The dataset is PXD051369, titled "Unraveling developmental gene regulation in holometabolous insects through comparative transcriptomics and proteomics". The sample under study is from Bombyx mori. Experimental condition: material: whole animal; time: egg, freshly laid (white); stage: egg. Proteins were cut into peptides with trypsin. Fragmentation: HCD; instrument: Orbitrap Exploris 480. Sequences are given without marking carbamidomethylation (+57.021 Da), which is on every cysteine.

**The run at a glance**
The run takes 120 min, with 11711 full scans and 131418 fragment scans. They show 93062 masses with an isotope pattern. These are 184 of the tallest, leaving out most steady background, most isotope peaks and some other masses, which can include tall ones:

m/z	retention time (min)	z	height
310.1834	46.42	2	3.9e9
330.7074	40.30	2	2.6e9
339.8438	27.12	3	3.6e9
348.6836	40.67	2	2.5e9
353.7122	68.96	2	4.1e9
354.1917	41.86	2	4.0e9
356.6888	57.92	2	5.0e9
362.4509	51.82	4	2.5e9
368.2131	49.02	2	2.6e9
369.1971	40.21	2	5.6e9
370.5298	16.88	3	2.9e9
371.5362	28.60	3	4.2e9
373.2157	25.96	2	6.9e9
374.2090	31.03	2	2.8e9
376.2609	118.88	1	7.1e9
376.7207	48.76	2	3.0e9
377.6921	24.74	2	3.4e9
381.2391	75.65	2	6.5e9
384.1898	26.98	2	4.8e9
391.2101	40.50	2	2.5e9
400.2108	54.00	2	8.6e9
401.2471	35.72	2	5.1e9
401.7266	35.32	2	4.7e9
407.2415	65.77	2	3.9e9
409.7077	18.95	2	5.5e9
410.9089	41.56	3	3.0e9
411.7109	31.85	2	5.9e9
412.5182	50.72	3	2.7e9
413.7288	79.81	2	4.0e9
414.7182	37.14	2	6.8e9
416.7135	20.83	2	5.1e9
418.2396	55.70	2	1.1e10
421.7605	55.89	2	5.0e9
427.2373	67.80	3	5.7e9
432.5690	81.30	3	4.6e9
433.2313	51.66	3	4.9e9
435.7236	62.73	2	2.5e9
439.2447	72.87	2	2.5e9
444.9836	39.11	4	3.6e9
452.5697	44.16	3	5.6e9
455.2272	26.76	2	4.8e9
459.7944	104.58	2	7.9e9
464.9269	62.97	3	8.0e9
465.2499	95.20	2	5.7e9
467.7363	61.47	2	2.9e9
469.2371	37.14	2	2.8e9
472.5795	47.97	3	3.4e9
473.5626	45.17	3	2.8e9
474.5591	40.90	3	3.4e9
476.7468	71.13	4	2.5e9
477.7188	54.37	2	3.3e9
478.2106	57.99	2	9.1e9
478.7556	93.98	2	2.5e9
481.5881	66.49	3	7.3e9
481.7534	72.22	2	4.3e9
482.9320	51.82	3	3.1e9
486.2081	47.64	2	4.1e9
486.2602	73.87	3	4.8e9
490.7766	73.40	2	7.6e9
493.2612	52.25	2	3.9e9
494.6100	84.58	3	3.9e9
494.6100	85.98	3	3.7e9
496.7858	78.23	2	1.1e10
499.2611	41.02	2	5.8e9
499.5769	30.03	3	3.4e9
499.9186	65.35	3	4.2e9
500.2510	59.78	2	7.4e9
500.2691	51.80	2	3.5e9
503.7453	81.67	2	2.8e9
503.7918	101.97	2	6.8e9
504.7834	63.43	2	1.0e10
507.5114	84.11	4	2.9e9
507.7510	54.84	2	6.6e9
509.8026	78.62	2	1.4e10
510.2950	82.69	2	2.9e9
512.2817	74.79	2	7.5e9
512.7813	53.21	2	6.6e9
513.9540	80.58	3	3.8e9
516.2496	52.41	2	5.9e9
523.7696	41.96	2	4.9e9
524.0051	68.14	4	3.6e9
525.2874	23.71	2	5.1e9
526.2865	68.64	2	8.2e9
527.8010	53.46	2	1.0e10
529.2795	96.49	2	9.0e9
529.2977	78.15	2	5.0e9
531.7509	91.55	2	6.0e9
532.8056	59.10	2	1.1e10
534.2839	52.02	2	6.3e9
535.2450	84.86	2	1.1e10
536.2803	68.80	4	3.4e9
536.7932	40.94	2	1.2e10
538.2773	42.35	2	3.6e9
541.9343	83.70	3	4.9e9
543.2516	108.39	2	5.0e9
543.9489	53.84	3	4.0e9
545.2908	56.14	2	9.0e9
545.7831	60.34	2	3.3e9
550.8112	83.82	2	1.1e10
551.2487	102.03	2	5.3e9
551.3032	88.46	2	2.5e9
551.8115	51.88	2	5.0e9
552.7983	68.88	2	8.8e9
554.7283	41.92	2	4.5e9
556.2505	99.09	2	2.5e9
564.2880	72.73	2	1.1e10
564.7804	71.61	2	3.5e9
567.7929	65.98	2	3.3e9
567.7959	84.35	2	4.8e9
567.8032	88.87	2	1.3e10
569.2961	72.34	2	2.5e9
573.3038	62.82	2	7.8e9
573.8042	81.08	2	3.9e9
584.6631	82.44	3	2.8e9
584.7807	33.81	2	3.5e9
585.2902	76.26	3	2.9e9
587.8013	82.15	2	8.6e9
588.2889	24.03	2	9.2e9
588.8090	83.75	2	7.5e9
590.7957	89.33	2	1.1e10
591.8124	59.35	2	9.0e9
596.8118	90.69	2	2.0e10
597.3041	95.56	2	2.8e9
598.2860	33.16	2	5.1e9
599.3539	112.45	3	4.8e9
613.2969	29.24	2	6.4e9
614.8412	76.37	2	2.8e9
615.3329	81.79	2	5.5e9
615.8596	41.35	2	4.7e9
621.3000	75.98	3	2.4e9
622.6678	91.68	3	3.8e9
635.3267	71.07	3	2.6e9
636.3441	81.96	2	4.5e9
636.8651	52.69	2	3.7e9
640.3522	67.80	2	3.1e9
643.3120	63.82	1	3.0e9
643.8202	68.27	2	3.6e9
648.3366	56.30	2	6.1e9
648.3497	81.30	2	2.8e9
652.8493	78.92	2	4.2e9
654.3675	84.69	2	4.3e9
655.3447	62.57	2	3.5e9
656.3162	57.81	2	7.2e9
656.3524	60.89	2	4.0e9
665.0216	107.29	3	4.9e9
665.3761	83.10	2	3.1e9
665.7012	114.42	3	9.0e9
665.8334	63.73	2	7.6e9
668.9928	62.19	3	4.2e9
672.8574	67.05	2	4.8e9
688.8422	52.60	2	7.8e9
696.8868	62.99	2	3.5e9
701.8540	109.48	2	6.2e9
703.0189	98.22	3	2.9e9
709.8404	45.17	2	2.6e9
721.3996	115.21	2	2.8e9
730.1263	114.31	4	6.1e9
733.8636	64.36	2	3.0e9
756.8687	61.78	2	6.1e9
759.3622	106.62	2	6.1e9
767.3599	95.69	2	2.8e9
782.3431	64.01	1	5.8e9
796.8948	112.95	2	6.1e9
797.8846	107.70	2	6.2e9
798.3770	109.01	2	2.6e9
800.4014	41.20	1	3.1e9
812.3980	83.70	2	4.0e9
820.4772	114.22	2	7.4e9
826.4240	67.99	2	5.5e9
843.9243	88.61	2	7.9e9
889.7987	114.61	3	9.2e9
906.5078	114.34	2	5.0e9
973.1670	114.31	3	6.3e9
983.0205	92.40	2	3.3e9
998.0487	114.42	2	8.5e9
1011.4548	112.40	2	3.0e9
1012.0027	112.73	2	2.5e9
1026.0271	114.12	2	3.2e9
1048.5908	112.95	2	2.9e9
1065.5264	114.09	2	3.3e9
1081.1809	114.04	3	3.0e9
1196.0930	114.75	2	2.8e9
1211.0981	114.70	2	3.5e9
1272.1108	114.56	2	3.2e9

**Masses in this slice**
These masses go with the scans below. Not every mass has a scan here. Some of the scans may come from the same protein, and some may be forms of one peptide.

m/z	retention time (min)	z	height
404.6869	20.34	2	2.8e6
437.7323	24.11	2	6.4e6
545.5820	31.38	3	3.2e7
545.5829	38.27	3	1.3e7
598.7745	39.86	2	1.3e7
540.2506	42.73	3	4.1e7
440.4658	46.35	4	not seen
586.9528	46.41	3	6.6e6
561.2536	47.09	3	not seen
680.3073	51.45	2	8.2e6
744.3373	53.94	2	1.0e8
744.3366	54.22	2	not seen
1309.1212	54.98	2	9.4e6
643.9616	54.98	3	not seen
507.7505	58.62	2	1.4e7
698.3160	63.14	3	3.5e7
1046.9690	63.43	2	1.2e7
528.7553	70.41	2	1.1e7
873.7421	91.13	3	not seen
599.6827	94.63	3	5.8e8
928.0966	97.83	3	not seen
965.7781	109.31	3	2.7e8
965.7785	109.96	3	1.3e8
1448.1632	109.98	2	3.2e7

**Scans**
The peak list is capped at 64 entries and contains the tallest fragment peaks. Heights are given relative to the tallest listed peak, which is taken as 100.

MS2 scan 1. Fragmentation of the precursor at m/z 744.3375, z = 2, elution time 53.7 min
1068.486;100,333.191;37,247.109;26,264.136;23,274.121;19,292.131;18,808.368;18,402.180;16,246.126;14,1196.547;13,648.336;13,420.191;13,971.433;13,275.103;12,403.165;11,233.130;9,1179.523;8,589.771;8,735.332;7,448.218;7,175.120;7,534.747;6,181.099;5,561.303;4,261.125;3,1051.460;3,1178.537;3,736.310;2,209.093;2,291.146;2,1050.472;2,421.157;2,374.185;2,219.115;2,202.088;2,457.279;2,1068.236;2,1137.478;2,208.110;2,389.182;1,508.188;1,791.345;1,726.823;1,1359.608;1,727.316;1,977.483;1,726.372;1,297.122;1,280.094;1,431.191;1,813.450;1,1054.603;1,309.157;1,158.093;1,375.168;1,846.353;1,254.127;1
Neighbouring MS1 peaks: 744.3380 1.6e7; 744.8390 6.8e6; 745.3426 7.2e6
Leading candidate: QYQPYCSIDGTR [0.99]
Source protein: Vitellogenin (VG, Q27309)
Fragment assignments: y1-17 = 158.093, y1 = 175.120, int(PY-28) = 233.130, int(PY) = 261.125, a2 = 264.136, b2-18 = 274.121, b2-17 = 275.103, b2 = 292.131, y3 = 333.191, int(YQP) = 389.182, b3-18 = 402.180, b3-17 = 403.165, b3 = 420.191, int(PYC) = 421.157, y4-17 = 431.191, y4 = 448.218, int(PYCS) = 508.188, y9^2 = 534.747, y5 = 561.303, y10-18^2 = 589.771, y6 = 648.336, parent-18^2 = 735.332, y7-17 = 791.345, y7 = 808.368, y8 = 971.433, y9-18 = 1050.472, y9-17 = 1051.460, y9 = 1068.486, b9-18 = 1137.478, y10-18 = 1178.537, y10-17 = 1179.523, y10 = 1196.547, y11 = 1359.608

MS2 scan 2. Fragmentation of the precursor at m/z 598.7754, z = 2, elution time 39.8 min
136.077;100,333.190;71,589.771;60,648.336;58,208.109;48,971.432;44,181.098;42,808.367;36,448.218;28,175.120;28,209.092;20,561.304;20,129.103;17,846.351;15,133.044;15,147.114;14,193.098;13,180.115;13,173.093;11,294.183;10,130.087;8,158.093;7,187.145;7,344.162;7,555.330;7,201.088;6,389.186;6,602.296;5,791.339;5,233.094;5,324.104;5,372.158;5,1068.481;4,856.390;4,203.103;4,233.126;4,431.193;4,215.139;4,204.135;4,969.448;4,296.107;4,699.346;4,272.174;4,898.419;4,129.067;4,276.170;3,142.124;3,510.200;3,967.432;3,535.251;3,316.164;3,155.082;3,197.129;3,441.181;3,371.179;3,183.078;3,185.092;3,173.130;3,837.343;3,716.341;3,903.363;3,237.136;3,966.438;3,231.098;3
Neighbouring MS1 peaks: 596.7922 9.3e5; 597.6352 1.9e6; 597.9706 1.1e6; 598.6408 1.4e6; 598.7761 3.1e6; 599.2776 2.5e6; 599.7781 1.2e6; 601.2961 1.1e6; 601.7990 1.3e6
Against scan 1, this peptide measures about 291.12 Da lighter. The peaks in common include that scan's y1, y3, y4, y5, y6, y7, y8 and y9.
Leading candidate: QPYCSIDGTR [0.99]
Source protein: Vitellogenin (VG, Q27309)
Fragment assignments: imm C(cam) = 133.044, imm Y = 136.077, y1-17 = 158.093, y1 = 175.120, b2-18 = 208.109, b2-17 = 209.092, y2 = 276.170, int(YC-28) = 296.107, y3-17 = 316.164, int(YC) = 324.104, y3 = 333.190, b3-17 = 372.158, b3 = 389.186, y4-17 = 431.193, y4 = 448.218, y5 = 561.304, parent-18^2 = 589.771, y6 = 648.336, y7-17 = 791.339, y7 = 808.367, b7-18 = 846.351, y8 = 971.432, y9 = 1068.481

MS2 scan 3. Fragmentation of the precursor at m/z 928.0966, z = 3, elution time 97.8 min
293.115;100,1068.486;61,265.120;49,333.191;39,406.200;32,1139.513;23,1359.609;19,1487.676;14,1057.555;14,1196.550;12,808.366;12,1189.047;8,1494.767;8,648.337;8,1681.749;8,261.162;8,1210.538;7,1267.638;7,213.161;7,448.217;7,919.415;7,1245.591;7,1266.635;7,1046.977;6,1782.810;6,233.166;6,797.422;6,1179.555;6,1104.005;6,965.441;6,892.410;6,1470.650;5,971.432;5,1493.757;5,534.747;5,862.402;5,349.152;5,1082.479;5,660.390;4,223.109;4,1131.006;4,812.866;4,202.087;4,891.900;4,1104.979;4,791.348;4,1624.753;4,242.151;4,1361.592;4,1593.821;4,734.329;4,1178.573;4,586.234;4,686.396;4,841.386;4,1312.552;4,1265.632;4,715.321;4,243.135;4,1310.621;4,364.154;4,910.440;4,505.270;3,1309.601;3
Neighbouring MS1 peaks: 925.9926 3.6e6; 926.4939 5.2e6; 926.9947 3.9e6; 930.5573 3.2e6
Relative to scan 1, this peptide measures about 1294.61 Da heavier. The peaks in common include that scan's y4, y6, y7, y8, y9, y9^2, y10 and y11.
Leading candidate: YELVANYFTGHQYQPYCSIDGTR [0.99]
Source protein: Vitellogenin (VG, Q27309)
Fragment assignments: int(LV) = 213.161, int(EL) = 243.135, a2 = 265.120, b2 = 293.115, y3 = 333.191, int(ANY) = 349.152, b3 = 406.200, y4 = 448.217, b4 = 505.270, y9^2 = 534.747, y6 = 648.337, y7-17 = 791.348, y7 = 808.366, y13^2 = 812.866, y14^2 = 841.386, y15^2 = 891.900, y15^2+i = 892.410, y16^2 = 965.441, y8 = 971.432, y17^2 = 1046.977, y9 = 1068.486, y18^2 = 1104.005, y19-17^2 = 1131.006, y19^2 = 1139.513, y20^2 = 1189.047, y10 = 1196.550, y21^2 = 1245.591, y11 = 1359.609, y12-17 = 1470.650, y12 = 1487.676, y14 = 1681.749, y15 = 1782.810

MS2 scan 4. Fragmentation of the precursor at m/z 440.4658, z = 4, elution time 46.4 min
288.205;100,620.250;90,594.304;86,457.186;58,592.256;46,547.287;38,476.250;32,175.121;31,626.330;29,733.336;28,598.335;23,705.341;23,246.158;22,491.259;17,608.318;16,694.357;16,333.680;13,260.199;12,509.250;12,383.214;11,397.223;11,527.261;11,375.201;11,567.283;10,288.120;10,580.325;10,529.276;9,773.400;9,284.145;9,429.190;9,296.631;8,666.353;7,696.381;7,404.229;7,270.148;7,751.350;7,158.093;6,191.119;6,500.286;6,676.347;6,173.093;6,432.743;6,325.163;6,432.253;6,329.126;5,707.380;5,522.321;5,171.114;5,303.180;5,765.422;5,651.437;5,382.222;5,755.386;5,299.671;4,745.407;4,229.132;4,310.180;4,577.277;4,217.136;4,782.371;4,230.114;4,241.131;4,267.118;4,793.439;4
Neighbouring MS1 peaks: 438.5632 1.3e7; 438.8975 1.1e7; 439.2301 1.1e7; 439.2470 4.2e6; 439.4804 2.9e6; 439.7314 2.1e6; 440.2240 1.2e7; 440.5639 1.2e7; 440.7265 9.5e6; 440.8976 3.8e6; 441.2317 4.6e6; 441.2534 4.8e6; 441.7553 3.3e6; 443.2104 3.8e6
Leading candidate: RSWHVVMQDESTQR [0.90]
Source protein: Vitellogenin (VG, Q27309)
Fragment assignments: y1-17 = 158.093, y1 = 175.121, b4^2 = 284.145, y2 = 303.180, b5-17^2 = 325.163, b5^2 = 333.680, b6^2 = 383.214, y3 = 404.229, y4 = 491.259, b4 = 567.283, b5 = 666.353, b6 = 765.422

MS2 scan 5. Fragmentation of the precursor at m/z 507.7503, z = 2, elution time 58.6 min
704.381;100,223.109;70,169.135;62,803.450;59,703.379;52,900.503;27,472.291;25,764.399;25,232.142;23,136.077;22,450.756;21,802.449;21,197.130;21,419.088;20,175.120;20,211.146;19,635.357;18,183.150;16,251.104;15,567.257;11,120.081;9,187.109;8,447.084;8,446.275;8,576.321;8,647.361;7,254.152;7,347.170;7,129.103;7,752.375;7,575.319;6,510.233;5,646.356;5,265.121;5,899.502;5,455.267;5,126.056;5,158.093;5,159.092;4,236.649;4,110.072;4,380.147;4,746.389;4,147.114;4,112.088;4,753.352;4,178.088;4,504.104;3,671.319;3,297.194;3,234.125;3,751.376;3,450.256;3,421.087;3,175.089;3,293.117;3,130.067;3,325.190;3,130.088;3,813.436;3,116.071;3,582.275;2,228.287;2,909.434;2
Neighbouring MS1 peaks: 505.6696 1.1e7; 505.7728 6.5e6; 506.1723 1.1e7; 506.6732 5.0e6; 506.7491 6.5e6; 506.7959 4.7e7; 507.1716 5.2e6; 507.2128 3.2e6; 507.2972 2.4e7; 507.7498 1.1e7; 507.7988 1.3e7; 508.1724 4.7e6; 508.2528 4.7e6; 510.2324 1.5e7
Leading candidate: SYEYPLSR [0.99]
Source protein: Vitellogenin (VG, Q27309)
Fragment assignments: imm R-17 = 112.088, imm Y = 136.077, y1-17 = 158.093, y1 = 175.120, a2 = 223.109, y4^2 = 236.649, b2 = 251.104, b3 = 380.147, y4-17 = 455.267, y4 = 472.291, y5 = 635.357, y6-18 = 746.389, b6 = 753.352, y6 = 764.399
Probably mixed in: IPVGAETLGR, charge 2, m/z 506.80; its peaks: b2 = 211.146, y2 = 232.142, y4 = 446.275, y5 = 575.319, y6 = 646.356, y7 = 703.379, y8 = 802.449, y9 = 899.502

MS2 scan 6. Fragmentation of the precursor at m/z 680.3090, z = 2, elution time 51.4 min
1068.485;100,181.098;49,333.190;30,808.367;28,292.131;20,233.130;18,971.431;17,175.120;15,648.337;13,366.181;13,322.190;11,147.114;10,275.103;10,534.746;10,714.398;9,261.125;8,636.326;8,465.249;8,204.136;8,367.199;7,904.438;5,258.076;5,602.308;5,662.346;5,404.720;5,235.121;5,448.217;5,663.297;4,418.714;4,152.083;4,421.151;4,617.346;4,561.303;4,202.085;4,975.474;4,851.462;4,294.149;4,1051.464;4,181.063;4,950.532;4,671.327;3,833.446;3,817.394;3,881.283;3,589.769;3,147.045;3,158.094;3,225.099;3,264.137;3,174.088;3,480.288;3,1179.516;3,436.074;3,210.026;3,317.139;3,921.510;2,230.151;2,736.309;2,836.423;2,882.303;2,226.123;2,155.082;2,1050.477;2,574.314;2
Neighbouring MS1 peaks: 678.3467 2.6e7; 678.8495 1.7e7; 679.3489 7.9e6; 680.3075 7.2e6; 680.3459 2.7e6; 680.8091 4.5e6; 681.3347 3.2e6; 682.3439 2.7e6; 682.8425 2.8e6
Relative to scan 1, this peptide measures about 128.06 Da lighter. The peaks in common include scan 1's y3, y4, y5, y6, y7, y8, y9 and y9^2. Shifted by that mass: scan 1's b3 to 292.131 (b2 here).
Leading candidate: YQPYCSIDGTR [0.99]
Source protein: Vitellogenin (VG, Q27309)
Fragment assignments: y1-17 = 158.094, y1 = 175.120, int(PY-28) = 233.130, int(PY) = 261.125, a2 = 264.137, b2-17 = 275.103, b2 = 292.131, y3 = 333.190, y4 = 448.217, y9^2 = 534.746, y5 = 561.303, y10-18^2 = 589.769, y6 = 648.337, y7 = 808.367, y8 = 971.431, y9-18 = 1050.477, y9-17 = 1051.464, y9 = 1068.485, y10-17 = 1179.516

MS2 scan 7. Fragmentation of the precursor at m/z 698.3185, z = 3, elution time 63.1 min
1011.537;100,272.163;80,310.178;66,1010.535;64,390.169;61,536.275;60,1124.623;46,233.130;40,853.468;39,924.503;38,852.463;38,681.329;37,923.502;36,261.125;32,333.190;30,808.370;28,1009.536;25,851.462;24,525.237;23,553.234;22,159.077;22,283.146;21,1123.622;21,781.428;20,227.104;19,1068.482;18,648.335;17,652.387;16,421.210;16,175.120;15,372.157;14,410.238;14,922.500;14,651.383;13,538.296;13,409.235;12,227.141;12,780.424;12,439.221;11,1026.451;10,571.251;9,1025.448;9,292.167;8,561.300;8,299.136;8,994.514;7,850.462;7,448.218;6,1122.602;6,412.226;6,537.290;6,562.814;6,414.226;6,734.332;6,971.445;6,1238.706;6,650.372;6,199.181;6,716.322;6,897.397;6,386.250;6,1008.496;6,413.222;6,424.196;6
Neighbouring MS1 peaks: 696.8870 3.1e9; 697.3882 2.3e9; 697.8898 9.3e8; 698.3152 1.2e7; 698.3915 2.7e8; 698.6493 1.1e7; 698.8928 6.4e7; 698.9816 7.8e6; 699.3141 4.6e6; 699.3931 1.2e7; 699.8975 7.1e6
Compared with scan 1, this peptide measures about 605.27 Da heavier. Shared peaks include that scan's y1, y3, y4, y5, y6, y7, y8 and y9. Shifted by that mass: scan 1's b2 to 897.397 (b7 here), b3 to 1025.448 (b8 here).
Leading candidate: YFTGHQYQPYCSIDGTR [0.90]
Source protein: Vitellogenin (VG, Q27309)
Fragment assignments: y1 = 175.120, a2 = 283.146, y3 = 333.190, y4 = 448.218, y5 = 561.300, y6 = 648.335, b6-18 = 716.322, b6 = 734.332, y7 = 808.370, b7 = 897.397, y8 = 971.445, b8 = 1025.448, b8+i = 1026.451, y9 = 1068.482

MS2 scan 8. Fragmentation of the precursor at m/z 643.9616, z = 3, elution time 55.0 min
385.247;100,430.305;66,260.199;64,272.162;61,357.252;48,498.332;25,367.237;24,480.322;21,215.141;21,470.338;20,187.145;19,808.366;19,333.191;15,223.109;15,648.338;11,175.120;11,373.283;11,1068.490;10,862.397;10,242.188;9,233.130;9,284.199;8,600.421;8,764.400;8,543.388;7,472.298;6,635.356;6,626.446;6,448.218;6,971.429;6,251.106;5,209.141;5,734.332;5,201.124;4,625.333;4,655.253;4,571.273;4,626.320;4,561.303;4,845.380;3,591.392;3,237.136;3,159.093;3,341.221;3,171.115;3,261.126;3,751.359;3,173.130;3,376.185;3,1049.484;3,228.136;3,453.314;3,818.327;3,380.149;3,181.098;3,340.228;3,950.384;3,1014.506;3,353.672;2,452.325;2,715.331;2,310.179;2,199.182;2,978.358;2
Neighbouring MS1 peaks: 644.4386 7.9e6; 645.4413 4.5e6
Relative to scan 7, the neutral mass is about 163.07 Da lighter. The peaks in common include scan 7's y1, y3, y4, y5, y6, y7, y8 and y9. Shifted by that mass: that scan's b6 to 571.273 (b5 here), b7 to 734.332 (b6 here), b8 to 862.397 (b7 here).
Leading candidate: FTGHQYQPYCSIDGTR [0.90]
Source protein: Vitellogenin (VG, Q27309)
Fragment assignments: y1 = 175.120, y3 = 333.191, y4 = 448.218, y5 = 561.303, b5 = 571.273, y6 = 648.338, b6 = 734.332, y7 = 808.366, b7 = 862.397, y8 = 971.429, y9 = 1068.490

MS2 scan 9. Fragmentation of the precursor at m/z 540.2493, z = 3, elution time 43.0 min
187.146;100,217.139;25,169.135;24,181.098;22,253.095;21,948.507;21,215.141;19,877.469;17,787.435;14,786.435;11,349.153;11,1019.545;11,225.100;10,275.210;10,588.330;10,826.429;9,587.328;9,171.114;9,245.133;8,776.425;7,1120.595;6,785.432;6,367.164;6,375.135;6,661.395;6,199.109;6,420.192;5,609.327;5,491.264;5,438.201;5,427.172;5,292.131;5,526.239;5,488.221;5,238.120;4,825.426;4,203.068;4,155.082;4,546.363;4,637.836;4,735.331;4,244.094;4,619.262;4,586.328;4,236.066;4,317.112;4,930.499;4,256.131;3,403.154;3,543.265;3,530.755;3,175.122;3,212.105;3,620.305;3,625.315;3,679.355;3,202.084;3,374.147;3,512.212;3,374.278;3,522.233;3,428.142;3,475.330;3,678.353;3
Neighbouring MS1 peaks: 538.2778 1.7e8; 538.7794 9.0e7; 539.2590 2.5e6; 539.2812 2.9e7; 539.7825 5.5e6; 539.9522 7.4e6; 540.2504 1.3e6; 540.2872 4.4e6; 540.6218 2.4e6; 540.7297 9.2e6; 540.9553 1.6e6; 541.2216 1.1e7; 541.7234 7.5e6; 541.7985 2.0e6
Leading candidate: SW(+15.99)HVVMQDESTQR [0.25]; SWH(+15.99)VVMQDESTQR [0.15]; none of these [0.60]
Source protein: Vitellogenin (VG, Q27309), if the peptide is right
Fragment assignments under the best match: y1 = 175.122, b3 = 427.172, y4 = 491.264, b4 = 526.239, y5 = 620.305, b5 = 625.315, y6 = 735.331

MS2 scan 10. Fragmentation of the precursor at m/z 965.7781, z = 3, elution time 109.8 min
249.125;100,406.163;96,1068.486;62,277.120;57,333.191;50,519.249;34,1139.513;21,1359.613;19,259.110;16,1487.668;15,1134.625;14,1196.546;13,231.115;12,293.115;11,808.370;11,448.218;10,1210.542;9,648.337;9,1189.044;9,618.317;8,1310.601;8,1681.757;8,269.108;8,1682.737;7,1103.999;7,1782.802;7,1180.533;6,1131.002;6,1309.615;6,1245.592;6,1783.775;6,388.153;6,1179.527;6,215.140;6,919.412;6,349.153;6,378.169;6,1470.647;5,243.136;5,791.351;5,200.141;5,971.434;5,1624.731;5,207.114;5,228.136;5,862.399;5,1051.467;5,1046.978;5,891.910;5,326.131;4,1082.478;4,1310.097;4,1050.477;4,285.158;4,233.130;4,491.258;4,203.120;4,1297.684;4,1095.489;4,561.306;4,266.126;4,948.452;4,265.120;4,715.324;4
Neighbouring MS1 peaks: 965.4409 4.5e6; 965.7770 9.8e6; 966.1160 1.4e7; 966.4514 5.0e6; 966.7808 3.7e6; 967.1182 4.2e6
Against scan 3, the neutral mass is about 113.04 Da heavier. Shared peaks include scan 3's y14, y15, y15^2, y17^2, y18^2, y19^2, y20^2 and y21^2. Shifted by that mass: scan 3's b2 to 406.163 (b3 here), b3 to 519.249 (b4 here), b4 to 618.317 (b5 here).
Leading candidate: (+42.01)-AYELVANYFTGHQYQPYCSIDGTR [0.75]; none of these [0.25]
Source protein: Vitellogenin (VG, Q27309), if the peptide is right
Fragment assignments: int(EL-28) = 215.140, int(EL) = 243.136, a2 = 249.125, b2-18 = 259.110, int(YE-28) = 265.120, int(HQ) = 266.126, b2 = 277.120, int(VAN) = 285.158, int(YE) = 293.115, y3 = 333.191, int(ANY) = 349.153, a3 = 378.169, b3-18 = 388.153, b3 = 406.163, y4 = 448.218, a4 = 491.258, b4 = 519.249, y5 = 561.306, b5 = 618.317, y6 = 648.337, y7 = 808.370, y15^2 = 891.910, b8-18 = 948.452, y8 = 971.434, y17^2 = 1046.978, y9-18 = 1050.477, y9-17 = 1051.467, y9 = 1068.486, y18-17^2 = 1095.489, y18^2 = 1103.999, y19-17^2 = 1131.002, y19^2 = 1139.513, y10-17 = 1179.527, y20-17^2 = 1180.533, y20^2 = 1189.044, y10 = 1196.546, y21^2 = 1245.592, b22^2 = 1310.601, y11 = 1359.613, y12-17 = 1470.647, y12 = 1487.668, y13 = 1624.731, y14 = 1681.757, y15 = 1782.802

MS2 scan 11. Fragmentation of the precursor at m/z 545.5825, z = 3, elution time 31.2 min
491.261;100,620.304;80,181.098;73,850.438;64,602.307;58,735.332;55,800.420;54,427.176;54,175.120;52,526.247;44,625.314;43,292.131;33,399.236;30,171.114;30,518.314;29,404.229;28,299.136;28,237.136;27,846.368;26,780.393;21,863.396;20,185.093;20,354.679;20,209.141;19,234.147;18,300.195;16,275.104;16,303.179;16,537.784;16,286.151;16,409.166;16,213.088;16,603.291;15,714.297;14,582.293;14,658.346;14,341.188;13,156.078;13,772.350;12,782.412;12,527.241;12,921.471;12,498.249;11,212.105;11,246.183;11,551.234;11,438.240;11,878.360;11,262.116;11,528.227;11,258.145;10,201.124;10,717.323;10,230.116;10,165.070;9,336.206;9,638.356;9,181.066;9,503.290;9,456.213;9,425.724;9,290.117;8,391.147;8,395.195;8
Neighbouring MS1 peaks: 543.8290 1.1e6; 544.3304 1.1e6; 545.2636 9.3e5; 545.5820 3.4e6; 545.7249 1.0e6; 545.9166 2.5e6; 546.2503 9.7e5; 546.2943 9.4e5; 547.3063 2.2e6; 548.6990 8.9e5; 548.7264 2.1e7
Compared with scan 4, this peptide measures about 124.11 Da lighter. Shared peaks include that scan's y1, y2, y3 and y4.
Leading candidate: SW(+15.99)HVVM(+15.99)QDESTQR [0.60]; SWH(+15.99)VVM(+15.99)QDESTQR [0.10]; none of these [0.30]
Source protein: Vitellogenin (VG, Q27309), if the peptide is right
Fragment assignments under the best match: y1 = 175.120, y2-17 = 286.151, b2 = 290.117, y2 = 303.179, int(HVV) = 336.206, y3 = 404.229, b3-18 = 409.166, b3 = 427.176, y4 = 491.261, a4 = 498.249, b4 = 526.247, y5 = 620.304, b5 = 625.314, y6-18 = 717.323, y6 = 735.332, b6 = 772.350, y7-17 = 846.368, y7 = 863.396

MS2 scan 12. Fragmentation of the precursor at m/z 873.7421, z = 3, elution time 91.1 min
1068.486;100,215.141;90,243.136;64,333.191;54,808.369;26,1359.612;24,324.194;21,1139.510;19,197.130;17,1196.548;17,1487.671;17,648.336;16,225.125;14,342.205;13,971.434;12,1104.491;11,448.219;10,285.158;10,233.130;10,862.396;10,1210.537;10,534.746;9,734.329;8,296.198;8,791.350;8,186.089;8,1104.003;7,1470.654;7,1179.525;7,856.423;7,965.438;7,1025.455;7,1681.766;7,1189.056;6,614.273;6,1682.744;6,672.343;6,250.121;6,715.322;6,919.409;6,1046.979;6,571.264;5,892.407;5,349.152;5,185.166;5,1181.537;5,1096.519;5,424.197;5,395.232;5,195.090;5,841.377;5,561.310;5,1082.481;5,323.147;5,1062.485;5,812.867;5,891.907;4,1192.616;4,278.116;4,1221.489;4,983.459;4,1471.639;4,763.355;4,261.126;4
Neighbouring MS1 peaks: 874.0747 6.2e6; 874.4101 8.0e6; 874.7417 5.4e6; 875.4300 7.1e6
Compared with scan 3, the neutral mass is about 163.06 Da lighter. Recurring here: that scan's y14, y14^2, y15^2, y16^2, y17^2, y18^2, y19^2 and y20^2. Shifted by that mass: that scan's b3 to 243.136 (b2 here), b4 to 342.205 (b3 here).
Leading candidate: ELVANYFTGHQYQPYCSIDGTR [0.99]
Source protein: Vitellogenin (VG, Q27309)
Fragment assignments: int(AN) = 186.089, int(GH) = 195.090, a2 = 215.141, b2-18 = 225.125, int(PY-28) = 233.130, b2 = 243.136, int(NY-28) = 250.121, int(PY) = 261.126, int(NY) = 278.116, int(VAN) = 285.158, int(GHQ) = 323.147, b3-18 = 324.194, y3 = 333.191, b3 = 342.205, int(ANY) = 349.152, b4-18 = 395.232, int(TGHQ) = 424.197, y4 = 448.219, y9^2 = 534.746, y6 = 648.336, b6-18 = 672.343, y7 = 808.369, y13^2 = 812.867, y14^2 = 841.377, y15^2 = 891.907, y15^2+i = 892.407, y16^2 = 965.438, y8 = 971.434, y17^2 = 1046.979, y9 = 1068.486, y18^2 = 1104.003, y19^2 = 1139.510, y10-17 = 1179.525, y20^2 = 1189.056, y10 = 1196.548, y11 = 1359.612, y12-17 = 1470.654, y12 = 1487.671, y14 = 1681.766

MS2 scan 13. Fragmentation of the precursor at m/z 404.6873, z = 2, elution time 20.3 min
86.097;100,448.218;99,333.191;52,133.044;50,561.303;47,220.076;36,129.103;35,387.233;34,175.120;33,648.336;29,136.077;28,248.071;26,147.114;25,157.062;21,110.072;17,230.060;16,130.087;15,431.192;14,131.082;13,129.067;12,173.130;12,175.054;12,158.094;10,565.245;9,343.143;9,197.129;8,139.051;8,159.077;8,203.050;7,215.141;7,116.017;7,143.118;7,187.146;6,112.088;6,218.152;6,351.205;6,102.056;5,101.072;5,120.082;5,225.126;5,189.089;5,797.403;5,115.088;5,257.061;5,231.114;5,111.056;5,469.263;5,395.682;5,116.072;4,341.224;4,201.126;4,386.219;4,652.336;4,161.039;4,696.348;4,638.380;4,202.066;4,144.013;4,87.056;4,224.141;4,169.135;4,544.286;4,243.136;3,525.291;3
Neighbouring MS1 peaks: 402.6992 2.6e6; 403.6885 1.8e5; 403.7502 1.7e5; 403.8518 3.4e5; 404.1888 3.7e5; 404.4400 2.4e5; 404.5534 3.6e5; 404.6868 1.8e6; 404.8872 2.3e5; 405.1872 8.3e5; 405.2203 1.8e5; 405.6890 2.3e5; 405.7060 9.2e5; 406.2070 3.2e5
Against scan 2, the neutral mass is about 388.18 Da lighter. The peaks in common include that scan's y1, y3, y4, y5 and y6.
Leading candidate: CSIDGTR [0.99]
Source protein: Vitellogenin (VG, Q27309)
Fragment assignments: imm L/I = 86.097, imm R-17 = 112.088, int(GT-28) = 131.082, a1 = 133.044, y1-17 = 158.094, int(GT) = 159.077, int(SI-28) = 173.130, y1 = 175.120, int(SI) = 201.126, a2 = 220.076, b2-18 = 230.060, b2 = 248.071, y3 = 333.191, b3-18 = 343.143, parent-18^2 = 395.682, y4-17 = 431.192, y4 = 448.218, y5 = 561.303, y6 = 648.336

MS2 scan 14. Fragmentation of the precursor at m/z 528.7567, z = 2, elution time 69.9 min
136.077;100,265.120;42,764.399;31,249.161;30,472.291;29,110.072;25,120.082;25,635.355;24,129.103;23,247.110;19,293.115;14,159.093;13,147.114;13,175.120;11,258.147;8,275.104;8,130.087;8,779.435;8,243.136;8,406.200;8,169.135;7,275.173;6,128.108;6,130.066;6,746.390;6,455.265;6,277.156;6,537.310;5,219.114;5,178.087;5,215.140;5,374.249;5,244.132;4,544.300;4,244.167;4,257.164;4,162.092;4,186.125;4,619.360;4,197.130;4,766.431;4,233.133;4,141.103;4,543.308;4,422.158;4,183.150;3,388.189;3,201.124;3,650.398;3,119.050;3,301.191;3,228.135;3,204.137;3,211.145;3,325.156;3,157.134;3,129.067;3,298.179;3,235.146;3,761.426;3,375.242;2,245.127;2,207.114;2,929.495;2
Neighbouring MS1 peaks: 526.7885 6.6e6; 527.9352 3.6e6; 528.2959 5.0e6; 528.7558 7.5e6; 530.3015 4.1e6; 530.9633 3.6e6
Compared with scan 5, the neutral mass is about 42.01 Da heavier. Recurring here: scan 5's y1, y4, y5 and y6. Moved by the same mass: that scan's b2 to 293.115, b3 to 422.158.
Leading candidate: (+42.01)-SYEYPLSR [0.80]; none of these [0.20]
Source protein: Vitellogenin (VG, Q27309), if the peptide is right
Fragment assignments: imm Y = 136.077, y1 = 175.120, int(PL-28) = 183.150, int(LS) = 201.124, int(PL) = 211.145, y4-17^2 = 228.135, y2-17 = 245.127, a2 = 265.120, b2-18 = 275.104, b2 = 293.115, int(PLS) = 298.179, b3 = 422.158, y4-17 = 455.265, y4 = 472.291, y5 = 635.355, y6-18 = 746.390, y6 = 764.399

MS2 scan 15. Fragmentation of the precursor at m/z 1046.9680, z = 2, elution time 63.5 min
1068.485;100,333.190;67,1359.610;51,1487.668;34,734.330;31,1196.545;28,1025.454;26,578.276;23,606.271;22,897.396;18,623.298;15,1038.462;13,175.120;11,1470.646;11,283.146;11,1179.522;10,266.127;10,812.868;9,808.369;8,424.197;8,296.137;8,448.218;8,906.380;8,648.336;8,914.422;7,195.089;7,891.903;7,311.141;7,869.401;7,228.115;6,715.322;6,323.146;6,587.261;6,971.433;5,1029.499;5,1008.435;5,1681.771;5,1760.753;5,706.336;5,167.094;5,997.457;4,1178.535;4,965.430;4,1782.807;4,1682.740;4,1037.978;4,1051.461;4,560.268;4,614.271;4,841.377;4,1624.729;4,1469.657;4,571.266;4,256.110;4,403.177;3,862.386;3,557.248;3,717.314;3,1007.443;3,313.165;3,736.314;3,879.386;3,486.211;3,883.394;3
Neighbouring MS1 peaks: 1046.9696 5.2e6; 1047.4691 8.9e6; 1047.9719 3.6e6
The same neutral mass as scan 7, at another charge and at about the same time. The peaks in common include scan 7's b8, y1, y3, y4, y6, y7, y8 and y9.
Leading candidate: YFTGHQYQPYCSIDGTR [0.99]
Source protein: Vitellogenin (VG, Q27309)
Fragment assignments: int(GH-28) = 167.094, y1 = 175.120, int(GH) = 195.089, int(HQ) = 266.127, a2 = 283.146, int(TGH) = 296.137, b2 = 311.141, y3 = 333.190, int(TGHQ) = 424.197, y4 = 448.218, int(GHQY) = 486.211, int(HQYQ) = 557.248, a5 = 578.276, b5 = 606.271, y6 = 648.336, a6 = 706.336, b6 = 734.330, y7 = 808.369, y13^2 = 812.868, y14^2 = 841.377, a7 = 869.401, b7-18 = 879.386, y15-17^2 = 883.394, y15^2 = 891.903, b7 = 897.396, y16^2 = 965.430, y8 = 971.433, a8 = 997.457, b8-18 = 1007.443, b8-17 = 1008.435, b8 = 1025.454, parent-17^2 = 1038.462, y9-17 = 1051.461, y9 = 1068.485, y10-18 = 1178.535, y10-17 = 1179.522, y10 = 1196.545, y11 = 1359.610, y12-18 = 1469.657, y12-17 = 1470.646, y12 = 1487.668, y13 = 1624.729, b14 = 1760.753, y15 = 1782.807

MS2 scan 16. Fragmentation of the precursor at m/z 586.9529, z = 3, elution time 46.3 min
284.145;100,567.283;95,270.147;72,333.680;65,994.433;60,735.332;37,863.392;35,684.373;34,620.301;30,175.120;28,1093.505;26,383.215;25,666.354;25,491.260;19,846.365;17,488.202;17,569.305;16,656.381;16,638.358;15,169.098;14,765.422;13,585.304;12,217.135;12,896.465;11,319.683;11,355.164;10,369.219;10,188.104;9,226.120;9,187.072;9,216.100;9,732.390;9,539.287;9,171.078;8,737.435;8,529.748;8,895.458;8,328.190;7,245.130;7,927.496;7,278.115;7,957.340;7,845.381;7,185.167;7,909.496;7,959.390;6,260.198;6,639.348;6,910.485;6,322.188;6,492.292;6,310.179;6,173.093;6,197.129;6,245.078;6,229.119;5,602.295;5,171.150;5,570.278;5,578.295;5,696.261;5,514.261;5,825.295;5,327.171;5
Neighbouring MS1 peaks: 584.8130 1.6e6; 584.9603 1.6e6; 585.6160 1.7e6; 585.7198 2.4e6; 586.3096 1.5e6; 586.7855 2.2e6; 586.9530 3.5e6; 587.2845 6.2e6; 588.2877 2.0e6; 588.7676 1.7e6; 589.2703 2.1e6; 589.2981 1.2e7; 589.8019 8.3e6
Same neutral mass as scan 4, at another charge and at about the same time. Shared peaks include scan 4's b4, b4^2, b5, b5^2, b6, b6^2, y1 and y4.
Leading candidate: RSWHVVMQDESTQR [0.99]
Source protein: Vitellogenin (VG, Q27309)
Fragment assignments: y1 = 175.120, int(DE) = 245.078, b4^2 = 284.145, b5^2 = 333.680, b6^2 = 383.215, y4 = 491.260, a4 = 539.287, b4 = 567.283, b9^2 = 570.278, y5-18 = 602.295, y5 = 620.301, a5 = 638.358, b5 = 666.354, y6 = 735.332, b6 = 765.422, y7-18 = 845.381, y7-17 = 846.365, y7 = 863.392, b7 = 896.465, y8 = 994.433, y9 = 1093.505

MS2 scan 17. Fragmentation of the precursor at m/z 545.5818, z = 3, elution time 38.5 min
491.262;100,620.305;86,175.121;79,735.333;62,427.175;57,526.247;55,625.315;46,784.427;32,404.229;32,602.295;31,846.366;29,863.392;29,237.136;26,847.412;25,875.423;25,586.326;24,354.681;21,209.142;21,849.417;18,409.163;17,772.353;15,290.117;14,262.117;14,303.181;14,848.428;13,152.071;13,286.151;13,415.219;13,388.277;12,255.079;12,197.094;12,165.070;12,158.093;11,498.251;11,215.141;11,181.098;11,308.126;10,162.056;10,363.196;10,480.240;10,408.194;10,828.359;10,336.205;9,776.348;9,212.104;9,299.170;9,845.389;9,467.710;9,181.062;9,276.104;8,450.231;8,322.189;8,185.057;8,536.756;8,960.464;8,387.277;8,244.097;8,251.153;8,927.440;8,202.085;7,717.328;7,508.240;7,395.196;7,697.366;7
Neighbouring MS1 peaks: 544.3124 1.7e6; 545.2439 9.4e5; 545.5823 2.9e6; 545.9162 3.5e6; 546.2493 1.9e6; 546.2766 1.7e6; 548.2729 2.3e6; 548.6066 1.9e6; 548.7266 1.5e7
Compared with scan 4, this peptide measures about 124.11 Da lighter. Recurring here: that scan's y1, y2, y3 and y4.
Leading candidate: SW(+15.99)HVVM(+15.99)QDESTQR [0.60]; SWH(+15.99)VVM(+15.99)QDESTQR [0.10]; none of these [0.30]
Source protein: Vitellogenin (VG, Q27309), if the peptide is right
Fragment assignments under the best match: y1-17 = 158.093, y1 = 175.121, int(HV-28) = 209.142, int(HV) = 237.136, int(QD) = 244.097, int(M(+15.99)Q) = 276.104, y2-17 = 286.151, b2 = 290.117, y2 = 303.181, int(HVV) = 336.205, y3 = 404.229, b3-18 = 409.163, b3 = 427.175, y4 = 491.262, a4 = 498.251, b4-18 = 508.240, b4 = 526.247, y5-18 = 602.295, y5 = 620.305, b5 = 625.315, y6-18 = 717.328, y6 = 735.333, b6 = 772.353, y7-18 = 845.389, y7-17 = 846.366, y7 = 863.392

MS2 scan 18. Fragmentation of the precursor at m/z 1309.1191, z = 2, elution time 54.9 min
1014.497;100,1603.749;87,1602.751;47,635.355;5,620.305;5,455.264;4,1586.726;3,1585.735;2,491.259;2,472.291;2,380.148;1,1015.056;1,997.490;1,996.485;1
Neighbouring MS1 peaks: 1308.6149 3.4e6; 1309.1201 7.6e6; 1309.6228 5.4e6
Leading candidate: SYEYPLSRSWHVVM(+15.99)QDESTQR picked at isotope +3 [0.45]; SYEYPLSRSW(+15.99)HVVMQDESTQR picked at isotope +3 [0.10]; SYEYPLSRSWH(+15.99)VVMQDESTQR picked at isotope +3 [0.05]; none of these [0.40]
Source protein: Vitellogenin (VG, Q27309), if the peptide is right
Fragment assignments under the best match: b3 = 380.148, y4 = 491.259, y5 = 620.305, b8 = 996.485, b8+i = 997.490

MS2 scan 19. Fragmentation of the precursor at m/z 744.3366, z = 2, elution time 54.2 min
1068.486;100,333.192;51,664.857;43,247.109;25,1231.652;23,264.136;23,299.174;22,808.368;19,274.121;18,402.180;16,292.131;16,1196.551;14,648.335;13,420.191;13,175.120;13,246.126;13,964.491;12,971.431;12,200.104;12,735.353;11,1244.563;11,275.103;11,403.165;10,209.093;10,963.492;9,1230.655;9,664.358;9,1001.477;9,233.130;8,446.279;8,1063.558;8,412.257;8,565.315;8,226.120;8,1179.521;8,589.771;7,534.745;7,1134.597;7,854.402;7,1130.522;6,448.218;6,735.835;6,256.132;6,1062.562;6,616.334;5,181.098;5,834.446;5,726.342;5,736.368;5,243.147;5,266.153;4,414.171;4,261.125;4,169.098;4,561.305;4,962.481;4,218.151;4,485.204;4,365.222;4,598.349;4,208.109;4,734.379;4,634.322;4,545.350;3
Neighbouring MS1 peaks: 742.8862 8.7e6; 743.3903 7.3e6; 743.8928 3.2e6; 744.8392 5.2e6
Same precursor as scan 1. Shared peaks include that scan's y4, y5, y6, y7, y8, y9, y9^2 and y10.
Leading candidate: QYQPYCSIDGTR [0.99]
Source protein: Vitellogenin (VG, Q27309)
Fragment assignments: y1 = 175.120, int(QP) = 226.120, int(PY-28) = 233.130, int(PY) = 261.125, a2 = 264.136, b2-18 = 274.121, b2-17 = 275.103, b2 = 292.131, y3 = 333.192, b3-18 = 402.180, b3-17 = 403.165, b3 = 420.191, y4 = 448.218, y9^2 = 534.745, y5 = 561.305, y10-18^2 = 589.771, y6 = 648.335, y7 = 808.368, y8 = 971.431, y9 = 1068.486, y10-17 = 1179.521, y10 = 1196.551

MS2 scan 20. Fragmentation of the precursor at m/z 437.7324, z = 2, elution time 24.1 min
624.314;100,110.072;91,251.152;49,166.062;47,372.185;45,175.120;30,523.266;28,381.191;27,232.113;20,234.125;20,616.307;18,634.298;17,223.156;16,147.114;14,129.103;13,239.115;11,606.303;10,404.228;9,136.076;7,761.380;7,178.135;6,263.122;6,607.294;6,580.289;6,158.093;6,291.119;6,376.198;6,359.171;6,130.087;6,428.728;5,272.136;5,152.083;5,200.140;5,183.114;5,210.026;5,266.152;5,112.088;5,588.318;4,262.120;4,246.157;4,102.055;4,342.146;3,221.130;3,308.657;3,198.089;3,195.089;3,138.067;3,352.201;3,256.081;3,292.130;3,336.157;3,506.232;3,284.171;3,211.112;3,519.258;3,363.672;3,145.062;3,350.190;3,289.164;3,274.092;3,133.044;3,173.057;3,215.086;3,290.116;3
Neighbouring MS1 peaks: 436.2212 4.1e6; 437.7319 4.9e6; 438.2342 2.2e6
Leading candidate: IHTFSNR [0.99]
Source protein: Vitellogenin (VG, Q27309)
Fragment assignments: imm H = 110.072, imm R-17 = 112.088, y1-17 = 158.093, y1 = 175.120, a2 = 223.156, int(HT) = 239.115, b2 = 251.152, y2-17 = 272.136, y2 = 289.164, int(TFS) = 336.157, b3 = 352.201, y3-17 = 359.171, y6-18^2 = 372.185, y3 = 376.198, y6^2 = 381.191, parent-18^2 = 428.728, y4 = 523.266, y5-18 = 606.303, y5-17 = 607.294, y5 = 624.314, y6 = 761.380

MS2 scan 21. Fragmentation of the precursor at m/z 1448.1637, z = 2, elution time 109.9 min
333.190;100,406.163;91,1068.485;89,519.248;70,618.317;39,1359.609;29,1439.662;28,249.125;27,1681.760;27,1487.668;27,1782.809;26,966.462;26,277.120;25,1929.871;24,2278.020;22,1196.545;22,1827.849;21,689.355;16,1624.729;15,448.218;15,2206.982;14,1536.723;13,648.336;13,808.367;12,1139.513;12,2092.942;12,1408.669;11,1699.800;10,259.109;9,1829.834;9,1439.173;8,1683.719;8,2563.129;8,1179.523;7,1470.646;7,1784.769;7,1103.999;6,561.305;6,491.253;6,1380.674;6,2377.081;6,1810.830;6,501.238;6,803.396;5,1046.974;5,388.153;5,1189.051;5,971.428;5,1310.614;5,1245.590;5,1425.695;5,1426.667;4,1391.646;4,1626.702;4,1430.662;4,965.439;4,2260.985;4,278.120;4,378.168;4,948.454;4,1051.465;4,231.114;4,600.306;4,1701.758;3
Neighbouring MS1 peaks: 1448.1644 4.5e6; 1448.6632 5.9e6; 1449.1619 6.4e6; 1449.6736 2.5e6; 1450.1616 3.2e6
Relative to scan 3, the neutral mass is about 113.04 Da heavier. Shared peaks include that scan's y14, y15, y16^2, y17^2, y18^2, y19^2, y20^2 and y21^2. Shifted by that mass: that scan's b2 to 406.163 (b3 here), b3 to 519.248 (b4 here), b4 to 618.317 (b5 here).
Leading candidate: (+42.01)-AYELVANYFTGHQYQPYCSIDGTR [0.85]; none of these [0.15]
Source protein: Vitellogenin (VG, Q27309)
Fragment assignments: a2 = 249.125, b2-18 = 259.109, b2 = 277.120, y3 = 333.190, a3 = 378.168, b3-18 = 388.153, b3 = 406.163, y4 = 448.218, a4 = 491.253, b4-18 = 501.238, b4 = 519.248, y5 = 561.305, b5-18 = 600.306, b5 = 618.317, y6 = 648.336, b6 = 689.355, b7 = 803.396, y7 = 808.367, b8-18 = 948.454, y16^2 = 965.439, b8 = 966.462, y8 = 971.428, y17^2 = 1046.974, y9-17 = 1051.465, y9 = 1068.485, y18^2 = 1103.999, y19^2 = 1139.513, y10-17 = 1179.523, y20^2 = 1189.051, y10 = 1196.545, y21^2 = 1245.590, y11 = 1359.609, a12 = 1380.674, y23^2 = 1391.646, b12 = 1408.669, parent-18^2 = 1439.173, parent-17^2 = 1439.662, y12-17 = 1470.646, y12 = 1487.668, b13 = 1536.723, y13 = 1624.729, y14 = 1681.760, b14 = 1699.800, y15 = 1782.809, b15-17 = 1810.830, b15 = 1827.849, y16 = 1929.871, y17 = 2092.942, y18 = 2206.982, y19-17 = 2260.985, y19 = 2278.020, y20 = 2377.081, b21 = 2563.129

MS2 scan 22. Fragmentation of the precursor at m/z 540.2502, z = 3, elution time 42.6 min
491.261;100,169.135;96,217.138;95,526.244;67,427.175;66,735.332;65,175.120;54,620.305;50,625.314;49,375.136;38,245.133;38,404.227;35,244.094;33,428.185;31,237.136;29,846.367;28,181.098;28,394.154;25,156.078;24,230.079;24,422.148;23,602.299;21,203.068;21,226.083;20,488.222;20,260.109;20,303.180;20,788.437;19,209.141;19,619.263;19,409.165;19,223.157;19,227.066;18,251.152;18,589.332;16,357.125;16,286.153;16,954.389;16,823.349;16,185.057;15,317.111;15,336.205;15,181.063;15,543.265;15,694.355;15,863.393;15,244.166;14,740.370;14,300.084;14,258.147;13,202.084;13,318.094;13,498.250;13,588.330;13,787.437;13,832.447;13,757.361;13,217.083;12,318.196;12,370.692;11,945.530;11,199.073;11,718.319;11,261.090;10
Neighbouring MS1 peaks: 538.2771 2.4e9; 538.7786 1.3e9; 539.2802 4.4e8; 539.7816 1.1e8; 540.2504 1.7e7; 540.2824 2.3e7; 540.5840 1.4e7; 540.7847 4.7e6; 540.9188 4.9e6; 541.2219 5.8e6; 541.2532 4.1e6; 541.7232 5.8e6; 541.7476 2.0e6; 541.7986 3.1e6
Leading candidate: SW(+15.99)HVVMQDESTQR [0.45]; SWH(+15.99)VVMQDESTQR [0.30]; none of these [0.25]
Source protein: Vitellogenin (VG, Q27309), if the peptide is right
Fragment assignments under the best match: y1 = 175.120, y2-17 = 286.153, y2 = 303.180, int(HVV) = 336.205, int(MQD) = 375.136, y3 = 404.227, b3-18 = 409.165, b3 = 427.175, y4 = 491.261, a4 = 498.250, b4 = 526.244, y5-18 = 602.299, y5 = 620.305, b5 = 625.314, y6 = 735.332, y7-17 = 846.367, y7 = 863.393

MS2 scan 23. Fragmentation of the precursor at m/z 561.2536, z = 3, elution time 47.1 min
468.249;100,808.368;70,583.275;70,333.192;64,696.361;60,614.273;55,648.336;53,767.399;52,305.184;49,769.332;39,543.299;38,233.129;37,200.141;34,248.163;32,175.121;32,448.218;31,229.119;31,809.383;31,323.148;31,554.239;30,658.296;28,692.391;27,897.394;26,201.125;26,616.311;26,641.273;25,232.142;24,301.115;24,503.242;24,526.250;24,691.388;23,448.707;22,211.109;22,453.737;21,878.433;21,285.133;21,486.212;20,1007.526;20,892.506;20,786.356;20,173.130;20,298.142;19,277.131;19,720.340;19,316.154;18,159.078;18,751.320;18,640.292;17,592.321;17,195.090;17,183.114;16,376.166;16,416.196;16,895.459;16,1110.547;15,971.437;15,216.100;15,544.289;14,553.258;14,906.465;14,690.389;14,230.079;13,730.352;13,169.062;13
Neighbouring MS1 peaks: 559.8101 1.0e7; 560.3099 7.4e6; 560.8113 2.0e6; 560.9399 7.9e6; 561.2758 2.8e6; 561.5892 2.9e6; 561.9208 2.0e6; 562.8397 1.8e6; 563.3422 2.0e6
Compared with scan 1, this peptide measures about 194.08 Da heavier. Recurring here: scan 1's y1, y3, y4, y6, y7 and y8. Shifted by that mass: that scan's b2 to 486.212 (b4 here), b3 to 614.273 (b5 here).
Leading candidate: GHQYQPYCSIDGTR [0.99]
Source protein: Vitellogenin (VG, Q27309)
Fragment assignments: y1 = 175.121, b2 = 195.090, y4-17^2 = 216.100, int(SID-18) = 298.142, int(SID) = 316.154, b3 = 323.148, y3 = 333.192, y4 = 448.218, b4 = 486.212, y5-18 = 543.299, b5 = 614.273, y6 = 648.336, y7 = 808.368, y8 = 971.437

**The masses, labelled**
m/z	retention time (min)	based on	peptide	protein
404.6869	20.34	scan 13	CSIDGTR	VG
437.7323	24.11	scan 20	IHTFSNR	VG
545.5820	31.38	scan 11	SW(+15.99)HVVM(+15.99)QDESTQR (uncertain)	VG, if the peptide is right
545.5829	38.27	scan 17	SW(+15.99)HVVM(+15.99)QDESTQR (uncertain)	VG, if the peptide is right
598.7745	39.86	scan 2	QPYCSIDGTR	VG
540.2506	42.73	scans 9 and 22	SW(+15.99)HVVMQDESTQR (only a guess)	VG, if the peptide is right
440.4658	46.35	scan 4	RSWHVVMQDESTQR	VG
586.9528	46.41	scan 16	RSWHVVMQDESTQR	VG
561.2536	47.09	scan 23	GHQYQPYCSIDGTR	VG
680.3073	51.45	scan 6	YQPYCSIDGTR	VG
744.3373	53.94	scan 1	QYQPYCSIDGTR	VG
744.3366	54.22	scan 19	QYQPYCSIDGTR	VG
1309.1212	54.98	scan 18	SYEYPLSRSWHVVM(+15.99)QDESTQR picked at isotope +3 (only a guess)	VG, if the peptide is right
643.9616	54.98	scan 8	FTGHQYQPYCSIDGTR	VG
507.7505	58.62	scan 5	SYEYPLSR	VG
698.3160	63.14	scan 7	YFTGHQYQPYCSIDGTR	VG
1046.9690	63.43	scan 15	YFTGHQYQPYCSIDGTR	VG
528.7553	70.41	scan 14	(+42.01)-SYEYPLSR (uncertain)	VG, if the peptide is right
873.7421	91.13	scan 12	ELVANYFTGHQYQPYCSIDGTR	VG
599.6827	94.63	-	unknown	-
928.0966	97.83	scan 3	YELVANYFTGHQYQPYCSIDGTR	VG
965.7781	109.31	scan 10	(+42.01)-AYELVANYFTGHQYQPYCSIDGTR (uncertain)	VG, if the peptide is right
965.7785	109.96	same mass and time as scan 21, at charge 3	(+42.01)-AYELVANYFTGHQYQPYCSIDGTR	VG
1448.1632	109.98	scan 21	(+42.01)-AYELVANYFTGHQYQPYCSIDGTR	VG

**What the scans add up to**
- Scans 1, 2, 3, 4, 5, 6, 7, 8, 12, 13, 15, 16, 19, 20, 21 and 23: 13 peptides of Vitellogenin (VG, Q27309). These scans cover residues 1434-1485 of its 1782 residues. Scans 9, 10, 11, 14, 17, 18 and 22 may belong here too.